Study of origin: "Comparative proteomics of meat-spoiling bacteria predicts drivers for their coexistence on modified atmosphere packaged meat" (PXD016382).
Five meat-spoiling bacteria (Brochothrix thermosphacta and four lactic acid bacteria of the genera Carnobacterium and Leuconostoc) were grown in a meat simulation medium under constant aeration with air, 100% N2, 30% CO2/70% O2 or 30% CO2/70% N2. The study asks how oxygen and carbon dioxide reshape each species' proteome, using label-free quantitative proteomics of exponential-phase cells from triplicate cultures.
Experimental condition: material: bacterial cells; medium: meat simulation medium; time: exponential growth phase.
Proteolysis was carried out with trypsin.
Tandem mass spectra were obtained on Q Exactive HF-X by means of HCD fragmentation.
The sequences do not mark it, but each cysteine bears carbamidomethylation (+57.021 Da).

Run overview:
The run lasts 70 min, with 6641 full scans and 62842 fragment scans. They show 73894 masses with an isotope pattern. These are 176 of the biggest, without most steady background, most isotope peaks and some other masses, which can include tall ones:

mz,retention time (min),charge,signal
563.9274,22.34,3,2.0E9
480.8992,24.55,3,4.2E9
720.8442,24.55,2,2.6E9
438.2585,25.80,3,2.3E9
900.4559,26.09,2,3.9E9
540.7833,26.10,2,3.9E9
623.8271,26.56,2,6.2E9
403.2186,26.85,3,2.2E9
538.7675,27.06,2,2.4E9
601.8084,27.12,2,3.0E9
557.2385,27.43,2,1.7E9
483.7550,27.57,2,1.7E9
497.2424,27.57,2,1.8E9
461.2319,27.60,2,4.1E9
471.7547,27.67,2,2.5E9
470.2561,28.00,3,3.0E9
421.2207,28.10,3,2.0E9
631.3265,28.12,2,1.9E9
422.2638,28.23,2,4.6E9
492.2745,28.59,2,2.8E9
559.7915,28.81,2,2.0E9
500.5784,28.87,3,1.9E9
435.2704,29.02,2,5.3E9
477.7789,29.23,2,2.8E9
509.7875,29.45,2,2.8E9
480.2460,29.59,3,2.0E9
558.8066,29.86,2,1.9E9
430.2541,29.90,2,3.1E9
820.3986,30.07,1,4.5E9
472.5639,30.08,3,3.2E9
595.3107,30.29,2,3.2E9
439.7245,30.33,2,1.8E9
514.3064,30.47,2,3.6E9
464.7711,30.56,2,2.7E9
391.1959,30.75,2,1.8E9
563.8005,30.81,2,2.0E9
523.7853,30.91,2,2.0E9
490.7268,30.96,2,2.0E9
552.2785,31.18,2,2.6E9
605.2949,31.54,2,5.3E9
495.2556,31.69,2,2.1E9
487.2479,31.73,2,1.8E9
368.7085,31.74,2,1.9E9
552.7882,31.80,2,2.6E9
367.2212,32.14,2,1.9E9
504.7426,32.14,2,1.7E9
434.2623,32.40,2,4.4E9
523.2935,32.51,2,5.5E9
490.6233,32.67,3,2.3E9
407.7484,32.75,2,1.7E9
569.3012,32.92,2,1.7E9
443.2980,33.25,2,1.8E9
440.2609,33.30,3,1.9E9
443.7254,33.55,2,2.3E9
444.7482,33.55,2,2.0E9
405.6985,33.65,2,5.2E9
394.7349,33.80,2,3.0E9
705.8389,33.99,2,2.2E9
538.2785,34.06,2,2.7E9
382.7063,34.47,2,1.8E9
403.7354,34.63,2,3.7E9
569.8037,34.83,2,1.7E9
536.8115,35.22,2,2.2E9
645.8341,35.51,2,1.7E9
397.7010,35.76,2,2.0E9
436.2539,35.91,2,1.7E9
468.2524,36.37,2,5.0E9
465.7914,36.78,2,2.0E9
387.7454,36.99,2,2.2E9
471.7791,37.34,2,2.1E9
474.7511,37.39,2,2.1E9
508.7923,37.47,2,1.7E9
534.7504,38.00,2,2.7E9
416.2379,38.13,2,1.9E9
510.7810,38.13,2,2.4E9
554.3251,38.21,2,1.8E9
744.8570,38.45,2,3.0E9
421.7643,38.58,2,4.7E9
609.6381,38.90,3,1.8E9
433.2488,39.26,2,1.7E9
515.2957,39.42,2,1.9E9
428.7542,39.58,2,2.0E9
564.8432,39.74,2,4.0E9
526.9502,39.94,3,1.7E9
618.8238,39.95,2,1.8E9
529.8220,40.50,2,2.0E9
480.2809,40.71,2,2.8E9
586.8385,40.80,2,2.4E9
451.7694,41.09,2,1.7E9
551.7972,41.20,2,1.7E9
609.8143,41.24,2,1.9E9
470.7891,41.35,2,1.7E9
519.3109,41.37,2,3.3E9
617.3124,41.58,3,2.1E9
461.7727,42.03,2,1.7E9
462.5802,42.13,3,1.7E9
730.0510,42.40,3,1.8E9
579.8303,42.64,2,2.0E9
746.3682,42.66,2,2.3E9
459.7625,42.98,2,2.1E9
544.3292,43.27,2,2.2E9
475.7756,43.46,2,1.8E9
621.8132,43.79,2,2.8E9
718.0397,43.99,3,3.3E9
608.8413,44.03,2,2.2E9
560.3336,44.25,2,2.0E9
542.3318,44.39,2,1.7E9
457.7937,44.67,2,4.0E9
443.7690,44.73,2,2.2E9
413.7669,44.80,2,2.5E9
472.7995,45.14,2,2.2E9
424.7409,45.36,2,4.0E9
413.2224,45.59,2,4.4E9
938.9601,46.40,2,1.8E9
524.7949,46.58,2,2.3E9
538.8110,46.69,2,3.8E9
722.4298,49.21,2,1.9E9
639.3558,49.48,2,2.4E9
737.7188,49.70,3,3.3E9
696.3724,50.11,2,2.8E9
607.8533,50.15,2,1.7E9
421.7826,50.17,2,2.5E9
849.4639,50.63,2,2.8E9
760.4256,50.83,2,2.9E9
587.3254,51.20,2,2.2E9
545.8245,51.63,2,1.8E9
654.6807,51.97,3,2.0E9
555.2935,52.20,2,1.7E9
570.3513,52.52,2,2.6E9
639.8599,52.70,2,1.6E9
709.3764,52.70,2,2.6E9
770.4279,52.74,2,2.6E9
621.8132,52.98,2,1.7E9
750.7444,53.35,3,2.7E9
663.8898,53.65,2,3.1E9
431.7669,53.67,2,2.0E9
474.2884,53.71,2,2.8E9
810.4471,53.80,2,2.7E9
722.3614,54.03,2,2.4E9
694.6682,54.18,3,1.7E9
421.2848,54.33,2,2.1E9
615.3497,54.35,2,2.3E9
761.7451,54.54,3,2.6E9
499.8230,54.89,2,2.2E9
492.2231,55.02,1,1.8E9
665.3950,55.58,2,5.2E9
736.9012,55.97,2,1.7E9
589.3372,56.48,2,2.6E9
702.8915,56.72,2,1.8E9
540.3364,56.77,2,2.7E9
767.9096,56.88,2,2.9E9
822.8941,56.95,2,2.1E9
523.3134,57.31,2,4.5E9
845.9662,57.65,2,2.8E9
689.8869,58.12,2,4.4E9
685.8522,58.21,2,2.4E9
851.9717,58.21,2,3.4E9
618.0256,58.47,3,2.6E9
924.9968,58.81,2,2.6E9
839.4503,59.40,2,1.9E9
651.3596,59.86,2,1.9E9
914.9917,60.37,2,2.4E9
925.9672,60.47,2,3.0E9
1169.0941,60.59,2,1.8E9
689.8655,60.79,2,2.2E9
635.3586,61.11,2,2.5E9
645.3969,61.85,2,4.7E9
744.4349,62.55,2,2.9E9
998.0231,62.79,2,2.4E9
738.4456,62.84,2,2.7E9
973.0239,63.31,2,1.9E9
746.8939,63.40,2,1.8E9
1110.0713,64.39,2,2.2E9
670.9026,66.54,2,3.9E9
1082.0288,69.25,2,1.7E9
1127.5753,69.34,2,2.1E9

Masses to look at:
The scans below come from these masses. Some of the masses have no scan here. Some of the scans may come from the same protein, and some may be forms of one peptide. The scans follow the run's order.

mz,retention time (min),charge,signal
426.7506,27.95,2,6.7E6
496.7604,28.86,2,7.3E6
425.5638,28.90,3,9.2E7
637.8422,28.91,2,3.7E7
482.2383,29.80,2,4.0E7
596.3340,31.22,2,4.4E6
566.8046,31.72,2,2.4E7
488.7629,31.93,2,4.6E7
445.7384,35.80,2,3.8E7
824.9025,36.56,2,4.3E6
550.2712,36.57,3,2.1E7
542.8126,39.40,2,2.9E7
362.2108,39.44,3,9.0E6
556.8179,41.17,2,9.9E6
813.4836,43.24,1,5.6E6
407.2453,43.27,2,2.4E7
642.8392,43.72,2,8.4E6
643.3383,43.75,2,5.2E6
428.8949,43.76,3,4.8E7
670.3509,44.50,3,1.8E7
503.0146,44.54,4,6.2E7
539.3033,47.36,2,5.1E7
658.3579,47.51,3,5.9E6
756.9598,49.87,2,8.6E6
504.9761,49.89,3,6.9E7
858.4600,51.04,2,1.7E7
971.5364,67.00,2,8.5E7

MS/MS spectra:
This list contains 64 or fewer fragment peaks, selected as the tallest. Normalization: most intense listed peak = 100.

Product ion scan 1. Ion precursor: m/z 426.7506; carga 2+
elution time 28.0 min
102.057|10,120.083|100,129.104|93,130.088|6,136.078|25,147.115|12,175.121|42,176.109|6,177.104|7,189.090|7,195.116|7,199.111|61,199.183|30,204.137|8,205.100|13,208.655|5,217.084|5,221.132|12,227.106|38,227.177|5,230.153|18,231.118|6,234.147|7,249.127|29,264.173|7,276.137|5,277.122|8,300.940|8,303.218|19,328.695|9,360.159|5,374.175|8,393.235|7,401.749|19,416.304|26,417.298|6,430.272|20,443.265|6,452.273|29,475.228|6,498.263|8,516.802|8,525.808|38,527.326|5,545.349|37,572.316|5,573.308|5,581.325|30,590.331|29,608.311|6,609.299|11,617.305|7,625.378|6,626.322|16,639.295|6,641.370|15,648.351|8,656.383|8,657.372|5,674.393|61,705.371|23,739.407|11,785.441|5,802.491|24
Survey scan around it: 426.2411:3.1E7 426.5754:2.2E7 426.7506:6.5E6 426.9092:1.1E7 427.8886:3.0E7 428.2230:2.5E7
Candidate sequences:
1) IIQSYTK, fairly high
Protein: UDP-N-acetylglucosamine 2-epimerase (Non-hydrolyzing) (wecB, A0AAW9JSX2)
Ions assigned: 147.115 y1, 498.263 y4, 626.322 y5, 739.407 y6, 227.177 b2, 129.104 y1-18, 130.088 y1-17, 230.153 y2-18, 608.311 y5-18, 609.299 y5-17, 199.183 a2, 136.078 imm Y
Likely also present: PEFTKEEIKR [z=3] - 175.121 y1, 227.106 b2, 303.218 y2, 374.175 b3, 416.304 y3, 475.228 b4, 545.349 y4, 674.393 y5, 802.491 y6

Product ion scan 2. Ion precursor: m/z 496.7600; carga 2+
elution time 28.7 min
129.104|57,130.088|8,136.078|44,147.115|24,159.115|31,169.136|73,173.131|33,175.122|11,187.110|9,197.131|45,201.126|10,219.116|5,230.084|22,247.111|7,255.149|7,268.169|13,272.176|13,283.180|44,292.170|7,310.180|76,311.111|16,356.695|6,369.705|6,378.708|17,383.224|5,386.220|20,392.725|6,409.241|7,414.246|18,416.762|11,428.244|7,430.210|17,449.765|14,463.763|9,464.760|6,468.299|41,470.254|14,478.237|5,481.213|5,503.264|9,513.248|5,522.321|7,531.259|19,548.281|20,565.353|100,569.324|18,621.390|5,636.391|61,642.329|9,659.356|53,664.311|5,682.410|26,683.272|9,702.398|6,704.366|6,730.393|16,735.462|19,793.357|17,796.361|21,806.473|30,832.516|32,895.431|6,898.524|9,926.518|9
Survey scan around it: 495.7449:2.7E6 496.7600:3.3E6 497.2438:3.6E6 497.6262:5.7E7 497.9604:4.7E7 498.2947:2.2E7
Candidate sequences:
1) YM(ox)IVSAHR, fairly high
Protein: UDP-N-acetylglucosamine 2-epimerase (Non-hydrolyzing) (wecB, A0AAW9JSX2)
Ions assigned: 175.122 y1, 383.224 y3, 470.254 y4, 569.324 y5, 682.410 y6, 311.111 b2, 247.111 b2-64, 464.760 precursor-64(2+), 136.078 imm Y
Likely also present: RSGETKPVAPPVPR [z=3] - 272.176 y2, 430.210 b4, 468.299 y4, 531.259 b5, 565.353 y5, 636.391 y6, 659.356 b6, 735.462 y7, 832.516 y8, 926.518 b9

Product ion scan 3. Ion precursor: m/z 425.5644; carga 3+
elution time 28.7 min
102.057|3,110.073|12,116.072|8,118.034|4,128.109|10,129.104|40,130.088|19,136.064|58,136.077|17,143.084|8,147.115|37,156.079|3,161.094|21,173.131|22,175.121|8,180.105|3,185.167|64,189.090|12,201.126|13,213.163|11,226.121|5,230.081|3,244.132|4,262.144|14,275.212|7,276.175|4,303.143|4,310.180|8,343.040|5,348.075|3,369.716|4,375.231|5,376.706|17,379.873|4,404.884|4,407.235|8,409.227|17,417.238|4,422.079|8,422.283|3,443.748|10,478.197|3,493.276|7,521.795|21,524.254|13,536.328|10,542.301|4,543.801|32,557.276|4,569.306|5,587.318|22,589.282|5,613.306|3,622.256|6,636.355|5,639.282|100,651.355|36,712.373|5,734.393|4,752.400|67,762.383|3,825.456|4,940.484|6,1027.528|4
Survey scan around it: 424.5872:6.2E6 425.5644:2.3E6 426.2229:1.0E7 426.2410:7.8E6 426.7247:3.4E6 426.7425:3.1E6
Candidate sequences:
1) TSTERPEVLDK, high
Protein: UDP-N-acetylglucosamine 2-epimerase (Non-hydrolyzing) (wecB, A0AAW9JSX2)
Ions assigned: 147.115 y1, 262.144 y2, 375.231 y3, 493.276 y8(2+), 543.801 y9(2+), 587.318 y10(2+), 189.090 b2, 129.104 y1-18, 130.088 y1-17, 244.132 y2-18, 557.276 b5-18, 161.094 a2, 102.057 imm E

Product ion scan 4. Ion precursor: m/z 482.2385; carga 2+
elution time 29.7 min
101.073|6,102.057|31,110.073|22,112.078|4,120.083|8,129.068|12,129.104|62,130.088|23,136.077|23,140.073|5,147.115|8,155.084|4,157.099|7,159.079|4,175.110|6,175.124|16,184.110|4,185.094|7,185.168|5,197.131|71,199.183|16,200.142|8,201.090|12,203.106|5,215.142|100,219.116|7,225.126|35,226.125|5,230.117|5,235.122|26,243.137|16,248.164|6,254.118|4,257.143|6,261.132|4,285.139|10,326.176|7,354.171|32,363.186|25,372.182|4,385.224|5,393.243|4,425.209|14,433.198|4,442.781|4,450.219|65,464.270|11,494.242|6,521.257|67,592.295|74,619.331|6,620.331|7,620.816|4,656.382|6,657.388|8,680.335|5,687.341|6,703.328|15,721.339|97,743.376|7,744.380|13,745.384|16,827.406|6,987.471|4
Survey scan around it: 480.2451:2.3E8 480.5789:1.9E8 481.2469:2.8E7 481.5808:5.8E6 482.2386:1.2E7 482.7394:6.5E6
Candidate sequences:
1) EIEAASGMR, high
Protein: Hydrolase (RAK27_00970, A0AAW9JNQ7)
Ions assigned: 175.124 y1, 363.186 y3, 450.219 y4, 521.257 y5, 261.132 y5(2+), 592.295 y6, 721.339 y7, 243.137 b2, 372.182 b3, 703.328 y7-18, 225.126 b2-18, 354.171 b3-18, 425.209 b4-18, 102.057 a1, 215.142 a2, 159.079 internal AS, 201.090 internal EA, 230.117 internal AAS

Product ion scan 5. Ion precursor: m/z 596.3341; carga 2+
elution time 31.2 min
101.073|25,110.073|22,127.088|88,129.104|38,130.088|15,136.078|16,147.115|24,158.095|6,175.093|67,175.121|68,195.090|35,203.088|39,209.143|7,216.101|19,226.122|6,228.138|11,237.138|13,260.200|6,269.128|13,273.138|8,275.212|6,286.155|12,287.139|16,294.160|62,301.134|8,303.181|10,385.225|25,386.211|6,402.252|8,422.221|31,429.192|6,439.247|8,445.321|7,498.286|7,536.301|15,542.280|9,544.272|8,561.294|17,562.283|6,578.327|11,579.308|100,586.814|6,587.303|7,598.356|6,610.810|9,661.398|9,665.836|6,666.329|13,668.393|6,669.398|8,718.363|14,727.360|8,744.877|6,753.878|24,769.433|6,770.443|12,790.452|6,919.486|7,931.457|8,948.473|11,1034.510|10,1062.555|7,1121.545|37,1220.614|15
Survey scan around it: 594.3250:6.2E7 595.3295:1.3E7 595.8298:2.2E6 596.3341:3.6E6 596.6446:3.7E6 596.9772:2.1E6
Candidate sequences: unassigned

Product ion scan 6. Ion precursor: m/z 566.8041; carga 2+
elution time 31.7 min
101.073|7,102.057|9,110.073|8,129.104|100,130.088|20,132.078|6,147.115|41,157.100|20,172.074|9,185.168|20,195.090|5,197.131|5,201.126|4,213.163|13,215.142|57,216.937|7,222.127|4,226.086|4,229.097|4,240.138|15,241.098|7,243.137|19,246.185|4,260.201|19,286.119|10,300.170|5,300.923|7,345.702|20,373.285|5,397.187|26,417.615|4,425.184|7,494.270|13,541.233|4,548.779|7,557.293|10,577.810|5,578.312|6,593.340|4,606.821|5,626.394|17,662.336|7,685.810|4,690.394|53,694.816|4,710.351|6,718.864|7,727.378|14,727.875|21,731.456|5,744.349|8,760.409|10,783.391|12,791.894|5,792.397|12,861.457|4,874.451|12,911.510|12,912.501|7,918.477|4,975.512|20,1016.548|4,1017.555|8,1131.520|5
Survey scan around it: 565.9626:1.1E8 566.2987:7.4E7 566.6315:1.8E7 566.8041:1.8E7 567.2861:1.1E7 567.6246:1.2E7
Candidate sequences:
1) GVGGGNPVTM(ox)VK at M+1, fairly high
Protein: Glutamate-1-semialdehyde 2,1-aminomutase (hemL, A0AAW9JTK6)
Ions assigned: 147.115 y1, 246.185 y2, 494.270 y4, 593.340 y5, 690.394 y6, 345.702 y6(2+), 861.457 y8, 918.477 y9, 975.512 y10, 157.100 b2, 130.088 y1-17, 626.394 y6-64, 911.510 y10-64, 425.184 b6-17, 129.104 a2, 557.293 precursor-18(2+), 172.074 internal GGG, 229.097 internal GGN, 286.119 internal GGGN

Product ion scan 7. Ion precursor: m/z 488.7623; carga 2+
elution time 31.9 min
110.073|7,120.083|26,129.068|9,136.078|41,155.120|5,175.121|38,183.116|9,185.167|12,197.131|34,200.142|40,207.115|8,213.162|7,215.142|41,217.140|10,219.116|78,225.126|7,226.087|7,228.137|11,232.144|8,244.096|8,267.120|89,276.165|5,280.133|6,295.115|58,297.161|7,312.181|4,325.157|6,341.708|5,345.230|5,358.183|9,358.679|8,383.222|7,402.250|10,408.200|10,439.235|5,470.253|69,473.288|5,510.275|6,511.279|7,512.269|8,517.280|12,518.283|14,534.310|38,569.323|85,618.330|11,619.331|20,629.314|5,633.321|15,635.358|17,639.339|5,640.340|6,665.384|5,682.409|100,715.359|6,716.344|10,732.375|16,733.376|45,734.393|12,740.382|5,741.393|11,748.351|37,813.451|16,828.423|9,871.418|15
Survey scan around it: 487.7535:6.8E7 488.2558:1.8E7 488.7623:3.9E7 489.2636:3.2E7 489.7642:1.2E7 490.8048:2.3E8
Relative to scan 2, this peptide measures about 16.00 Da lighter. Recurring here: scan 2's y1, y3, y4, y5 and y6. Moved by the same mass: that scan's b2 to 295.115.
Candidate sequences:
1) YMIVSAHR, high
Protein: UDP-N-acetylglucosamine 2-epimerase (Non-hydrolyzing) (wecB, A0AAW9JSX2)
Ions assigned: 175.121 y1, 312.181 y2, 383.222 y3, 470.253 y4, 569.323 y5, 682.409 y6, 341.708 y6(2+), 813.451 y7, 295.115 b2, 408.200 b3, 665.384 y6-17, 267.120 a2, 185.167 internal IV-28, 213.162 internal IV, 110.073 imm H, 136.078 imm Y
Likely also present: NLDCQLGR [z=2] - 228.137 b2, 232.144 y2, 345.230 y3, 473.288 y4, 633.321 y5, 748.351 y6

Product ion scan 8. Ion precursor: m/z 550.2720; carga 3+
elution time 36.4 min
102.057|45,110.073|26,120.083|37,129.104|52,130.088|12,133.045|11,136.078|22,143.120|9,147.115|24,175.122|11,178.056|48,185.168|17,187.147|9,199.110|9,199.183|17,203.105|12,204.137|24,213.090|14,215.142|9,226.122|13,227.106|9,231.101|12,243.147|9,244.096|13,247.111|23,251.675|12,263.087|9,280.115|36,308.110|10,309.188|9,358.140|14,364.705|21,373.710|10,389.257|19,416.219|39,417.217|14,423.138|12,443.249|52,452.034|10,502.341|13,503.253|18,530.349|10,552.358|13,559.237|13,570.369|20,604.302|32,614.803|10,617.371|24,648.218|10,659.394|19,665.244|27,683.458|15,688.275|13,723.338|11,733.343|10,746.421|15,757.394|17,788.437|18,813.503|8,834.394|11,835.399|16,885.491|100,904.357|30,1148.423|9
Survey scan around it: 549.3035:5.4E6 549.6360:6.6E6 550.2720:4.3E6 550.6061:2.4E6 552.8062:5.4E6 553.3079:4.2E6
Candidate sequences:
1) CFDQNVPEEINRK, high
Protein: UDP-N-acetylglucosamine 2-epimerase (Non-hydrolyzing) (wecB, A0AAW9JSX2)
Ions assigned: 147.115 y1, 530.349 y4, 659.394 y5, 788.437 y6, 885.491 y7, 443.249 y7(2+), 308.110 b2, 423.138 b3, 665.244 b5, 129.104 y1-18, 130.088 y1-17, 648.218 b5-17, 133.045 a1, 280.115 a2, 358.140 internal DQN, 102.057 imm E, 120.083 imm F

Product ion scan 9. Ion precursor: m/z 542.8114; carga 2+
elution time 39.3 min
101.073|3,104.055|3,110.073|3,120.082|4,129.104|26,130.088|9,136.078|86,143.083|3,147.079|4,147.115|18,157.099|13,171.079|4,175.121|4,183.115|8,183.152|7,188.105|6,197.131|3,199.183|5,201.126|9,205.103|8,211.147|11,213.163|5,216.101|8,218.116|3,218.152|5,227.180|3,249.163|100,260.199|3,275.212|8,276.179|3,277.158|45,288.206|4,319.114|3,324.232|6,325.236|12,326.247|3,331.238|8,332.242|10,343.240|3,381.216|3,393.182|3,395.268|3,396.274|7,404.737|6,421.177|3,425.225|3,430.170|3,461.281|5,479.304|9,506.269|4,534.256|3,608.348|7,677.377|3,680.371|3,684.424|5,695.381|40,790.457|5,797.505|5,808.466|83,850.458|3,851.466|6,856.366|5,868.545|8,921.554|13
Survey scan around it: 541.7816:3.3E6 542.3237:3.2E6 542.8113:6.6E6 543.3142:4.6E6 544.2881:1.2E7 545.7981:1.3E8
Candidate sequences:
1) YLLSEGFKK, high
Protein: UDP-N-acetylglucosamine 2-epimerase (Non-hydrolyzing) (wecB, A0AAW9JSX2)
Ions assigned: 147.115 y1, 275.212 y2, 479.304 y4, 608.348 y5, 695.381 y6, 808.466 y7, 404.737 y7(2+), 921.554 y8, 461.281 y8(2+), 277.158 b2, 129.104 y1-18, 130.088 y1-17, 677.377 y6-18, 790.457 y7-18, 249.163 a2, 183.115 internal LS-18, 199.183 internal LL-28, 201.126 internal LS, 227.180 internal LL, 421.177 internal SEGF, 120.082 imm F, 136.078 imm Y

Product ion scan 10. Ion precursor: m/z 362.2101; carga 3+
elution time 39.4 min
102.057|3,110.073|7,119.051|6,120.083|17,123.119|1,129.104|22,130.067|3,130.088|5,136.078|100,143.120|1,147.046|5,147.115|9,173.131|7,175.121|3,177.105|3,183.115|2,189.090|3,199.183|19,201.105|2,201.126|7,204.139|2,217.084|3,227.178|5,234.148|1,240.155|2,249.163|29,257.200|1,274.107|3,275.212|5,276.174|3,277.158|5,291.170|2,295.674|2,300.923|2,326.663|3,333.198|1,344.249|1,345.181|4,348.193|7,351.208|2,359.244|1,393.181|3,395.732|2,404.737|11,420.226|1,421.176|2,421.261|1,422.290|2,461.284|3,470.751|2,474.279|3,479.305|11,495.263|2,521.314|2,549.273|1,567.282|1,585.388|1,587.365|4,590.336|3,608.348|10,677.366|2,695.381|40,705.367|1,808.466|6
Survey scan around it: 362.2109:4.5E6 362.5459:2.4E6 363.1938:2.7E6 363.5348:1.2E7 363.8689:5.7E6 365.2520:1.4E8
Same neutral mass as scan 9, in a different charge state and at about the same time. The peaks in common include that scan's y1, y2, y4, y5, y6, y7, y7(2+) and y8(2+).
Candidate sequences:
1) YLLSEGFKK, high
Protein: UDP-N-acetylglucosamine 2-epimerase (Non-hydrolyzing) (wecB, A0AAW9JSX2)
Ions assigned: 147.115 y1, 275.212 y2, 479.305 y4, 240.155 y4(2+), 608.348 y5, 695.381 y6, 348.193 y6(2+), 808.466 y7, 404.737 y7(2+), 461.284 y8(2+), 277.158 b2, 129.104 y1-18, 130.088 y1-17, 257.200 y2-18, 590.336 y5-18, 295.674 y5-18(2+), 677.366 y6-18, 395.732 y7-18(2+), 249.163 a2, 173.131 internal LS-28, 183.115 internal LS-18, 189.090 internal SE-28, 199.183 internal LL-28, 201.126 internal LS, 217.084 internal SE, 227.178 internal LL, 274.107 internal SEG, 276.174 internal FK, 333.198 internal GFK, 421.176 internal SEGF, 102.057 imm E, 120.083 imm F, 136.078 imm Y

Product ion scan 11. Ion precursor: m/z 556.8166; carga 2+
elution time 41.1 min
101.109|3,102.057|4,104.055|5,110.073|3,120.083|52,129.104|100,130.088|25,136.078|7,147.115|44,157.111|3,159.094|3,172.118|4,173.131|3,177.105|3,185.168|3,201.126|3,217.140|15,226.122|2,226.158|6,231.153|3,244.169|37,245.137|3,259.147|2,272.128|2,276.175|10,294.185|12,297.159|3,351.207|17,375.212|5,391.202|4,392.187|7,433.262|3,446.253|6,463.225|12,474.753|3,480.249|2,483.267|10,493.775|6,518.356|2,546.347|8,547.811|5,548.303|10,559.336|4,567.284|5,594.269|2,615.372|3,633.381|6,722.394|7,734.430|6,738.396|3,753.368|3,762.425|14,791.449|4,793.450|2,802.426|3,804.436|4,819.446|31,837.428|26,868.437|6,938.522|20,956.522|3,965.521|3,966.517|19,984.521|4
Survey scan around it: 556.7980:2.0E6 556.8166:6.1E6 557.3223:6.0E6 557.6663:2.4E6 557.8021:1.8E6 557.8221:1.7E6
Candidate sequences:
1) RYLLSEGFK, high
Protein: UDP-N-acetylglucosamine 2-epimerase (Non-hydrolyzing) (wecB, A0AAW9JSX2)
Ions assigned: 147.115 y1, 294.185 y2, 351.207 y3, 480.249 y4, 567.284 y5, 793.450 y7, 956.522 y8, 433.262 b3, 546.347 b4, 633.381 b5, 762.425 b6, 819.446 b7, 966.517 b8, 129.104 y1-18, 130.088 y1-17, 276.175 y2-18, 463.225 y4-17, 615.372 b5-18, 802.426 b7-17, 474.753 b8-18(2+), 518.356 a4, 734.430 a6, 791.449 a7, 938.522 a8, 547.811 precursor-18(2+), 548.303 precursor-17(2+), 173.131 internal LS-28, 201.126 internal LS, 101.109 imm K, 102.057 imm E, 120.083 imm F, 136.078 imm Y

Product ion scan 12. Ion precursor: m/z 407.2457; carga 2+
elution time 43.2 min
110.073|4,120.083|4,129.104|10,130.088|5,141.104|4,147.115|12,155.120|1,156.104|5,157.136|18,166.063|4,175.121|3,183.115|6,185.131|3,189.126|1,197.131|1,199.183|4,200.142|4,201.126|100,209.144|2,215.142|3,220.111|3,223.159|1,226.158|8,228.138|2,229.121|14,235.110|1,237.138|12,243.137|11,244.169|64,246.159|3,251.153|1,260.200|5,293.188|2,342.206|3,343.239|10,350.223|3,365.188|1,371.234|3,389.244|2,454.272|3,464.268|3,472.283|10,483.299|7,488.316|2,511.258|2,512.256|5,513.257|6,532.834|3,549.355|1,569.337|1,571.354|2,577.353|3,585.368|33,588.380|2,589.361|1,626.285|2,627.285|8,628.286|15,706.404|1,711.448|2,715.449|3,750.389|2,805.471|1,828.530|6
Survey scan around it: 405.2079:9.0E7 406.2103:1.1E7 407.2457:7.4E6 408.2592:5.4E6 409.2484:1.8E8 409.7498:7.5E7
Candidate sequences:
1) DIIEVPK, high
Protein: Hydrolase (RAK27_00970, A0AAW9JNQ7)
Ions assigned: 147.115 y1, 244.169 y2, 343.239 y3, 472.283 y4, 585.368 y5, 293.188 y5(2+), 229.121 b2, 342.206 b3, 129.104 y1-18, 130.088 y1-17, 226.158 y2-18, 454.272 y4-18, 201.126 a2, 197.131 internal VP, 215.142 internal IE-28, 243.137 internal IE

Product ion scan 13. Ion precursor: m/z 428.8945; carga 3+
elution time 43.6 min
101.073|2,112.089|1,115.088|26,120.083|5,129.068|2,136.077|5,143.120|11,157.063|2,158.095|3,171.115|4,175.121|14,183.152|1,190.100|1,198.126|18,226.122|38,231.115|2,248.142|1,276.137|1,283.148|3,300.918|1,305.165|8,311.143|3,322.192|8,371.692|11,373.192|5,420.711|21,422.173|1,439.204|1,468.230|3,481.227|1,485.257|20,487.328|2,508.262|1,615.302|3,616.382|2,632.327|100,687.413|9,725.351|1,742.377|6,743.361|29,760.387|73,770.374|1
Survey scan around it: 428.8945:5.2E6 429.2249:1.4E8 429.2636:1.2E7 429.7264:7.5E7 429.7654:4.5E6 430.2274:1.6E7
Candidate sequences:
1) IPIFHMEAGNR, low
Protein: UDP-N-acetylglucosamine 2-epimerase (Non-hydrolyzing) (wecB, A0AAW9JSX2), if the peptide is right
Ions assigned: 175.121 y1, 481.227 y8(2+), 158.095 y1-17, 183.152 a2, 120.083 imm F

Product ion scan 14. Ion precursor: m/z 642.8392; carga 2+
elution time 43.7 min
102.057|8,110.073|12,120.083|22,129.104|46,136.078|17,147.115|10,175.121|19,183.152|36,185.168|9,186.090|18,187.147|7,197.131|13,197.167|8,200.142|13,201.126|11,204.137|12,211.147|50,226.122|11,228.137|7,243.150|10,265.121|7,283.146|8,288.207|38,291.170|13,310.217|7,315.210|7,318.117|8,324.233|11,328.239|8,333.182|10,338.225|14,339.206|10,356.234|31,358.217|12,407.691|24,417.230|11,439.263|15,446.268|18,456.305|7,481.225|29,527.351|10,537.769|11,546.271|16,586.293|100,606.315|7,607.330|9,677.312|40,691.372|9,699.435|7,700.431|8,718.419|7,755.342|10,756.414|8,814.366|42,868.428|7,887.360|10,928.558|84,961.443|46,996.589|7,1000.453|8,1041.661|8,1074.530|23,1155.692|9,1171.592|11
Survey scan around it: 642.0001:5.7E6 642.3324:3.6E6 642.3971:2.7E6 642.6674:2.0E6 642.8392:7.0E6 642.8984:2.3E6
Candidate sequences:
1) IPIFHMEAGNR, high
Protein: UDP-N-acetylglucosamine 2-epimerase (Non-hydrolyzing) (wecB, A0AAW9JSX2)
Ions assigned: 175.121 y1, 417.230 y4, 546.271 y5, 677.312 y6, 814.366 y7, 407.691 y7(2+), 961.443 y8, 481.225 y8(2+), 1074.530 y9, 537.769 y9(2+), 1171.592 y10, 586.293 y10(2+), 211.147 b2, 324.233 b3, 183.152 a2, 358.217 internal PIF, 102.057 imm E, 110.073 imm H, 120.083 imm F

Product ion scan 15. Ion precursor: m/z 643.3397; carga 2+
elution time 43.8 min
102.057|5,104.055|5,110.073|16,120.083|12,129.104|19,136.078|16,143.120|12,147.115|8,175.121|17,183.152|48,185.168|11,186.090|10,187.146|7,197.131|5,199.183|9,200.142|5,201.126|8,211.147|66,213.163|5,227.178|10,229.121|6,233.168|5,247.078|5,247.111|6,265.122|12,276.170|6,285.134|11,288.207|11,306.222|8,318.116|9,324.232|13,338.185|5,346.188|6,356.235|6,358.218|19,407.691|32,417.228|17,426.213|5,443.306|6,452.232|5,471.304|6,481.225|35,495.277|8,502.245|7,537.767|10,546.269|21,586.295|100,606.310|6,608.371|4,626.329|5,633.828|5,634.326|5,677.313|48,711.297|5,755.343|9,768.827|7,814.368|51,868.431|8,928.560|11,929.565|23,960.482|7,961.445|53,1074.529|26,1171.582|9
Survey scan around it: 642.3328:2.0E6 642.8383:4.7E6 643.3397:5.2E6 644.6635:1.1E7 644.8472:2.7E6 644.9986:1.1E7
Candidate sequences:
1) IPIFHMEAGNR at M+1, high
Protein: UDP-N-acetylglucosamine 2-epimerase (Non-hydrolyzing) (wecB, A0AAW9JSX2)
Ions assigned: 175.121 y1, 346.188 y3, 417.228 y4, 546.269 y5, 677.313 y6, 814.368 y7, 407.691 y7(2+), 961.445 y8, 481.225 y8(2+), 1074.529 y9, 537.767 y9(2+), 1171.582 y10, 586.295 y10(2+), 211.147 b2, 324.232 b3, 471.304 b4, 306.222 b3-18, 183.152 a2, 443.306 a4, 633.828 precursor-18(2+), 634.326 precursor-17(2+), 358.218 internal PIF, 495.277 internal PIFH, 102.057 imm E, 104.055 imm M, 110.073 imm H, 120.083 imm F

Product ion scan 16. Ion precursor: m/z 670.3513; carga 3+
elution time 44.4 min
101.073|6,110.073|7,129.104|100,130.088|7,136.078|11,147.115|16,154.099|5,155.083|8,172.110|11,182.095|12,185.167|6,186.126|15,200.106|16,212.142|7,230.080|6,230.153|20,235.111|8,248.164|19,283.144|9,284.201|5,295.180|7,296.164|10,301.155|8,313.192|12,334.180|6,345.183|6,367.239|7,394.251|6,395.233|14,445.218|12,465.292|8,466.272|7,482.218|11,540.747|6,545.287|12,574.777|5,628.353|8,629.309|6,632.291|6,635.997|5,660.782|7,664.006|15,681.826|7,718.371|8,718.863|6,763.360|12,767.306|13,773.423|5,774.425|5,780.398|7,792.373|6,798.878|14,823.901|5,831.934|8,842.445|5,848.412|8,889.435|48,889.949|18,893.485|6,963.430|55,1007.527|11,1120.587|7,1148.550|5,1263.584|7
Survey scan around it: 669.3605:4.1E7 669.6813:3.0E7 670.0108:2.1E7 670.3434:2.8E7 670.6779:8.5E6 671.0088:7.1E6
Candidate sequences:
1) IVDHISDINLPYTEHSR, fairly high
Protein: UDP-N-acetylglucosamine 2-epimerase (Non-hydrolyzing) (wecB, A0AAW9JSX2)
Ions assigned: 629.309 y5, 792.373 y6, 889.435 y7, 445.218 y7(2+), 780.398 b7, 893.485 b8, 1007.527 b9, 185.167 a2, 110.073 imm H, 136.078 imm Y

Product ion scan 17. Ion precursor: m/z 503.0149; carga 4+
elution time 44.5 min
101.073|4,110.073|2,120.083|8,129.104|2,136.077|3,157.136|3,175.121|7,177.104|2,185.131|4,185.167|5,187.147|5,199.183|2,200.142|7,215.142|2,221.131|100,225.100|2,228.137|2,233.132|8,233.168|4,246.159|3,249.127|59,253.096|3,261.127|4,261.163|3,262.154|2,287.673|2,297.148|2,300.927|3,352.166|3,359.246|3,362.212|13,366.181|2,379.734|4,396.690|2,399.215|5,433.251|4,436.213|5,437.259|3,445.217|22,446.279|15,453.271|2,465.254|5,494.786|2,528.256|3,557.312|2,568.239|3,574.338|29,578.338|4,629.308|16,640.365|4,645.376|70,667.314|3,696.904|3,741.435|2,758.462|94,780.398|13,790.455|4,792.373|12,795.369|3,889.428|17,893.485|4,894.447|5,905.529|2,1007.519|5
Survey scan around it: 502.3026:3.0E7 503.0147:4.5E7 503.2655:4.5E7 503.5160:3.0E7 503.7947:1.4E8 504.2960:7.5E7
Same neutral mass as scan 16, at another charge and at about the same time. Recurring here: that scan's b7, b8, b9, y5, y6, y7 and y7(2+).
Candidate sequences:
1) IVDHISDINLPYTEHSR, high
Protein: UDP-N-acetylglucosamine 2-epimerase (Non-hydrolyzing) (wecB, A0AAW9JSX2)
Ions assigned: 175.121 y1, 262.154 y2, 399.215 y3, 528.256 y4, 629.308 y5, 792.373 y6, 396.690 y6(2+), 889.428 y7, 445.217 y7(2+), 297.148 y7(3+), 465.254 b4, 233.132 b4(2+), 578.338 b5, 780.398 b7, 893.485 b8, 1007.519 b9, 436.213 y7-18(2+), 185.167 a2, 437.259 a4, 352.166 internal VDH, 366.181 internal DHI, 110.073 imm H, 136.077 imm Y
Likely also present: TFLAQSLAR [z=2] - 246.159 y2, 249.127 b2, 359.246 y3, 362.212 b3, 433.251 b4, 446.279 y4, 574.338 y5, 645.376 y6, 758.462 y7, 905.529 y8

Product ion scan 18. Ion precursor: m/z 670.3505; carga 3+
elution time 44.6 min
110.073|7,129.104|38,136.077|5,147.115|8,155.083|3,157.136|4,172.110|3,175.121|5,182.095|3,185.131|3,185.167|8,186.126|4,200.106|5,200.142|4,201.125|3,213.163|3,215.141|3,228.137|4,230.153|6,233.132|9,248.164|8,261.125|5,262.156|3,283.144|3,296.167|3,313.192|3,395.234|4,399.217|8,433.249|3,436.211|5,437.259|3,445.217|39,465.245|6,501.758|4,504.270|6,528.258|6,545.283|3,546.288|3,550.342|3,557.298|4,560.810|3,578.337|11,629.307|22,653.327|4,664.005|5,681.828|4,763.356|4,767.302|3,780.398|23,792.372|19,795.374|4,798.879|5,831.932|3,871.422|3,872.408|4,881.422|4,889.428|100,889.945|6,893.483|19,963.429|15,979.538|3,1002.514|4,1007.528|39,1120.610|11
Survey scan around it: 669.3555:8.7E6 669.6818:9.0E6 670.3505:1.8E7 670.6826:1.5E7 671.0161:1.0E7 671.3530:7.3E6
The same neutral mass as scan 17, at another charge and at about the same time. Recurring here: scan 17's y1, y2, y3, y4, y5, y6, y7 and y7(2+).
Candidate sequences:
1) IVDHISDINLPYTEHSR, high
Protein: UDP-N-acetylglucosamine 2-epimerase (Non-hydrolyzing) (wecB, A0AAW9JSX2)
Ions assigned: 175.121 y1, 262.156 y2, 399.217 y3, 528.258 y4, 629.307 y5, 792.372 y6, 889.428 y7, 445.217 y7(2+), 1002.514 y8, 501.758 y8(2+), 213.163 b2, 233.132 b4(2+), 578.337 b5, 780.398 b7, 893.483 b8, 1007.528 b9, 504.270 b9(2+), 1120.610 b10, 560.810 b10(2+), 871.422 y7-18, 872.408 y7-17, 436.211 y7-18(2+), 889.945 y15-18(2+), 185.167 a2, 550.342 a5, 979.538 a9, 200.142 internal IN-28, 201.125 internal IS, 228.137 internal IN, 261.125 internal PY, 110.073 imm H, 136.077 imm Y

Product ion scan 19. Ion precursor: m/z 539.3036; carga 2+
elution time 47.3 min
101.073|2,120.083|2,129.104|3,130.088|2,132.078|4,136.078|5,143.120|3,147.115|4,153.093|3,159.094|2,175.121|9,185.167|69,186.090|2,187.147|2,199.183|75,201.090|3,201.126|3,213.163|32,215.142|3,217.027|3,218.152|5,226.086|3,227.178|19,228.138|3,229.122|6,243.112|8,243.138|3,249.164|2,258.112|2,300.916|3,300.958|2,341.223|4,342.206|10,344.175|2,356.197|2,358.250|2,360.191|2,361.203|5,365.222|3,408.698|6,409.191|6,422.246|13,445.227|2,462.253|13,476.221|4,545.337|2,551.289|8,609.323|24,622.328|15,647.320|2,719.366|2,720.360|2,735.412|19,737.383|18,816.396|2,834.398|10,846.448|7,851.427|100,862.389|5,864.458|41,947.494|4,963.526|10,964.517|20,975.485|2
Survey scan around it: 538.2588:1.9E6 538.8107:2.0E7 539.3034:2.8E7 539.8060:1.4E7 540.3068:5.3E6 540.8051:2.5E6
Candidate sequences:
1) IINQFTWR, high
Protein: UDP-N-acetylglucosamine 2-epimerase (Non-hydrolyzing) (wecB, A0AAW9JSX2)
Ions assigned: 175.121 y1, 361.203 y2, 462.253 y3, 609.323 y4, 737.383 y5, 851.427 y6, 964.517 y7, 227.178 b2, 341.223 b3, 344.175 y2-17, 445.227 y3-17, 719.366 y5-18, 720.360 y5-17, 360.191 y5-18(2+), 834.398 y6-17, 947.494 y7-17, 199.183 a2, 228.138 internal IN, 243.112 internal NQ, 356.197 internal INQ, 101.073 imm Q, 120.083 imm F, 159.094 imm W
Likely also present: IVELAEGFAK [z=2] - 147.115 y1, 213.163 b2, 218.152 y2, 342.206 b3, 365.222 y3, 422.246 y4, 551.289 y5, 622.328 y6, 735.412 y7, 864.458 y8, 963.526 y9

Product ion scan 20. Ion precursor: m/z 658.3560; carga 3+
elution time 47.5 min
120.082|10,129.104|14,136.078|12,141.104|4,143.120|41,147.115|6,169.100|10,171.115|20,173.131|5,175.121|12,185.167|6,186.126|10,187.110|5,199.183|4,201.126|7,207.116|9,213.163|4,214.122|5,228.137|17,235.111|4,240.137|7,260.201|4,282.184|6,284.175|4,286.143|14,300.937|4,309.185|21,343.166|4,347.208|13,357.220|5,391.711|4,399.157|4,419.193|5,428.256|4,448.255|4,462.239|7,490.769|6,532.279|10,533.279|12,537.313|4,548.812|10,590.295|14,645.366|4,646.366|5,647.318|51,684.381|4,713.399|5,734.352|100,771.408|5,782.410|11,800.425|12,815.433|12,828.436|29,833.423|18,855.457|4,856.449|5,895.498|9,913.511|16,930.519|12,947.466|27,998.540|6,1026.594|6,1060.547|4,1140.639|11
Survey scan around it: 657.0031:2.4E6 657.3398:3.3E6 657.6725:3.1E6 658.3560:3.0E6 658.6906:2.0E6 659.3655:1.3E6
Candidate sequences:
1) EKLDAGVSILNVSGGADTAR, high
Protein: Hydrolase (RAK27_00970, A0AAW9JNQ7)
Ions assigned: 175.121 y1, 347.208 y3, 462.239 y4, 533.279 y5, 590.295 y6, 647.318 y7, 734.352 y8, 833.423 y9, 947.466 y10, 1060.547 y11, 713.399 b7, 800.425 b8, 913.511 b9, 1026.594 b10, 1140.639 b11, 240.137 b2-18, 782.410 b8-18, 391.711 b8-18(2+), 895.498 b9-18, 448.255 b9-18(2+), 855.457 b18-18(2+), 169.100 internal VS-18, 173.131 internal SI-28, 186.126 internal NV-28, 187.110 internal VS, 201.126 internal SI, 214.122 internal NV, 228.137 internal LN, 343.166 internal DAGV, 357.220 internal KLD, 428.256 internal KLDA

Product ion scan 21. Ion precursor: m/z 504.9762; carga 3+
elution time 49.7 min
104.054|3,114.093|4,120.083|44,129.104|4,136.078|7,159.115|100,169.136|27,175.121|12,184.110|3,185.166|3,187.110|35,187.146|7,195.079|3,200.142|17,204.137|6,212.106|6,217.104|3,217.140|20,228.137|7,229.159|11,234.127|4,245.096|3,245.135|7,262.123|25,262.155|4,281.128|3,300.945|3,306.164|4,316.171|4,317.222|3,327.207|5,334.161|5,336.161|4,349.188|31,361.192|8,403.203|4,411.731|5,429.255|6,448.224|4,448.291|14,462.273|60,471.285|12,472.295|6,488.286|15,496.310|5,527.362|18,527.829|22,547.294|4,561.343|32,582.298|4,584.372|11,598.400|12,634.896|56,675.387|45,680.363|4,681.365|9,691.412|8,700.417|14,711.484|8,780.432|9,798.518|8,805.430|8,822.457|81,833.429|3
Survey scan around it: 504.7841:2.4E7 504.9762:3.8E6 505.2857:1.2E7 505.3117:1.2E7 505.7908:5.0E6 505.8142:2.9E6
Candidate sequences:
1) LMTIIGTRPEIIR, high
Protein: UDP-N-acetylglucosamine 2-epimerase (Non-hydrolyzing) (wecB, A0AAW9JSX2)
Ions assigned: 175.121 y1, 471.285 y8(2+), 527.829 y9(2+), 584.372 y10(2+), 634.896 y11(2+), 700.417 y12(2+), 245.135 b2, 691.412 y12-18(2+), 217.140 a2, 104.054 imm M
Likely also present: NPSLAPLLGK [z=2] - 204.137 y2, 212.106 b2, 317.222 y3, 527.362 y5, 598.400 y6, 711.484 y7, 798.518 y8

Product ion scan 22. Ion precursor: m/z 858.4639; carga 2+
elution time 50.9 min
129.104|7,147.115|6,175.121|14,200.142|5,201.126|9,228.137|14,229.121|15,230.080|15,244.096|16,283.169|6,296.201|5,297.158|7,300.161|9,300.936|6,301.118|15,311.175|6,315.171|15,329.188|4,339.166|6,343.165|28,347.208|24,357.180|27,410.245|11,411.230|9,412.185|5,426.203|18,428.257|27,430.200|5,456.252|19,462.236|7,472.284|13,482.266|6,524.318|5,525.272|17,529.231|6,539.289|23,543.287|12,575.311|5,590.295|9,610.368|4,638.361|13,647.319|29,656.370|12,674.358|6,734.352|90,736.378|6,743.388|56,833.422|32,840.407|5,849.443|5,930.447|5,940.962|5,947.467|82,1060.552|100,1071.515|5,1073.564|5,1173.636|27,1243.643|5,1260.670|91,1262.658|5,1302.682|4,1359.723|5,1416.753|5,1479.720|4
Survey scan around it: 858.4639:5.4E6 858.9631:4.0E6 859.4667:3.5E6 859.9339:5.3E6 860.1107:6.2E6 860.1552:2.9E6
Relative to scan 20, the neutral mass is about 257.13 Da lighter. Shared peaks include that scan's y3, y4, y6, y7, y8, y9, y10 and y11. Shifted by that mass: that scan's b8 to 543.287 (b6 here), b9 to 656.370 (b7 here).
Candidate sequences:
1) LDAGVSILNVSGGADTAR, high
Protein: Hydrolase (RAK27_00970, A0AAW9JNQ7)
Ions assigned: 175.121 y1, 347.208 y3, 462.236 y4, 590.295 y6, 647.319 y7, 734.352 y8, 833.422 y9, 947.467 y10, 1060.552 y11, 1173.636 y12, 1260.670 y13, 1416.753 y15, 229.121 b2, 300.161 b3, 357.180 b4, 456.252 b5, 543.287 b6, 656.370 b7, 930.447 y10-17, 1243.643 y13-17, 525.272 b6-18, 638.361 b7-18, 201.126 a2, 329.188 a4, 428.257 a5, 200.142 internal LN-28, 228.137 internal LN, 244.096 internal DAG, 301.118 internal GGAD, 315.171 internal AGVS, 343.165 internal DAGV

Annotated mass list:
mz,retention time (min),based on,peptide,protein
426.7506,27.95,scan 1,IIQSYTK,wecB
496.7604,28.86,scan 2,YM(ox)IVSAHR,wecB
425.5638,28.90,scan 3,TSTERPEVLDK,wecB
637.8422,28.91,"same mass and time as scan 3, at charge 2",TSTERPEVLDK,wecB
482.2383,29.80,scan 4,EIEAASGMR,Hydrolase (A0AAW9JNQ7)
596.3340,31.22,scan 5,unlabelled,-
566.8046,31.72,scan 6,GVGGGNPVTM(ox)VK at M+1,hemL
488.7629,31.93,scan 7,YMIVSAHR,wecB
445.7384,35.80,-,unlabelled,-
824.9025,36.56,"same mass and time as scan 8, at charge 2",CFDQNVPEEINRK,wecB
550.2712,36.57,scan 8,CFDQNVPEEINRK,wecB
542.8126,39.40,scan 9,YLLSEGFKK,wecB
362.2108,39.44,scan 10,YLLSEGFKK,wecB
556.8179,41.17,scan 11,RYLLSEGFK,wecB
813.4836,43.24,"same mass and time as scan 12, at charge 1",DIIEVPK,Hydrolase (A0AAW9JNQ7)
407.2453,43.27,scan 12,DIIEVPK,Hydrolase (A0AAW9JNQ7)
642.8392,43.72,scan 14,IPIFHMEAGNR,wecB
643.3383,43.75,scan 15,IPIFHMEAGNR at M+1,wecB
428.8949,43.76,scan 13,IPIFHMEAGNR (uncertain),"wecB, if the peptide is right"
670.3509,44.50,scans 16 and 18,IVDHISDINLPYTEHSR,wecB
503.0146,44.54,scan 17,IVDHISDINLPYTEHSR,wecB
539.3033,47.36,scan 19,IINQFTWR,wecB
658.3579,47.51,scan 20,EKLDAGVSILNVSGGADTAR,Hydrolase (A0AAW9JNQ7)
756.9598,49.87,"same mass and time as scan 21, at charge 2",LMTIIGTRPEIIR,wecB
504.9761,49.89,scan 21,LMTIIGTRPEIIR,wecB
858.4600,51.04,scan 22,LDAGVSILNVSGGADTAR,Hydrolase (A0AAW9JNQ7)
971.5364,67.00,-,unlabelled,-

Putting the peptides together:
- Scans 1, 2, 3, 7, 8, 9, 10, 11, 14, 15, 16, 17, 18, 19 and 21: 10 peptides of UDP-N-acetylglucosamine 2-epimerase (Non-hydrolyzing) (wecB, A0AAW9JSX2). These scans cover residues 6-18, 112-162, 199-206, 301-311 and 359-373 of its 374 residues. Scan 13 may belong here too.
- Scans 4, 12, 20 and 22: 4 peptides of Hydrolase (RAK27_00970, A0AAW9JNQ7). These scans cover residues 17-32 and 146-165 of its 228 residues.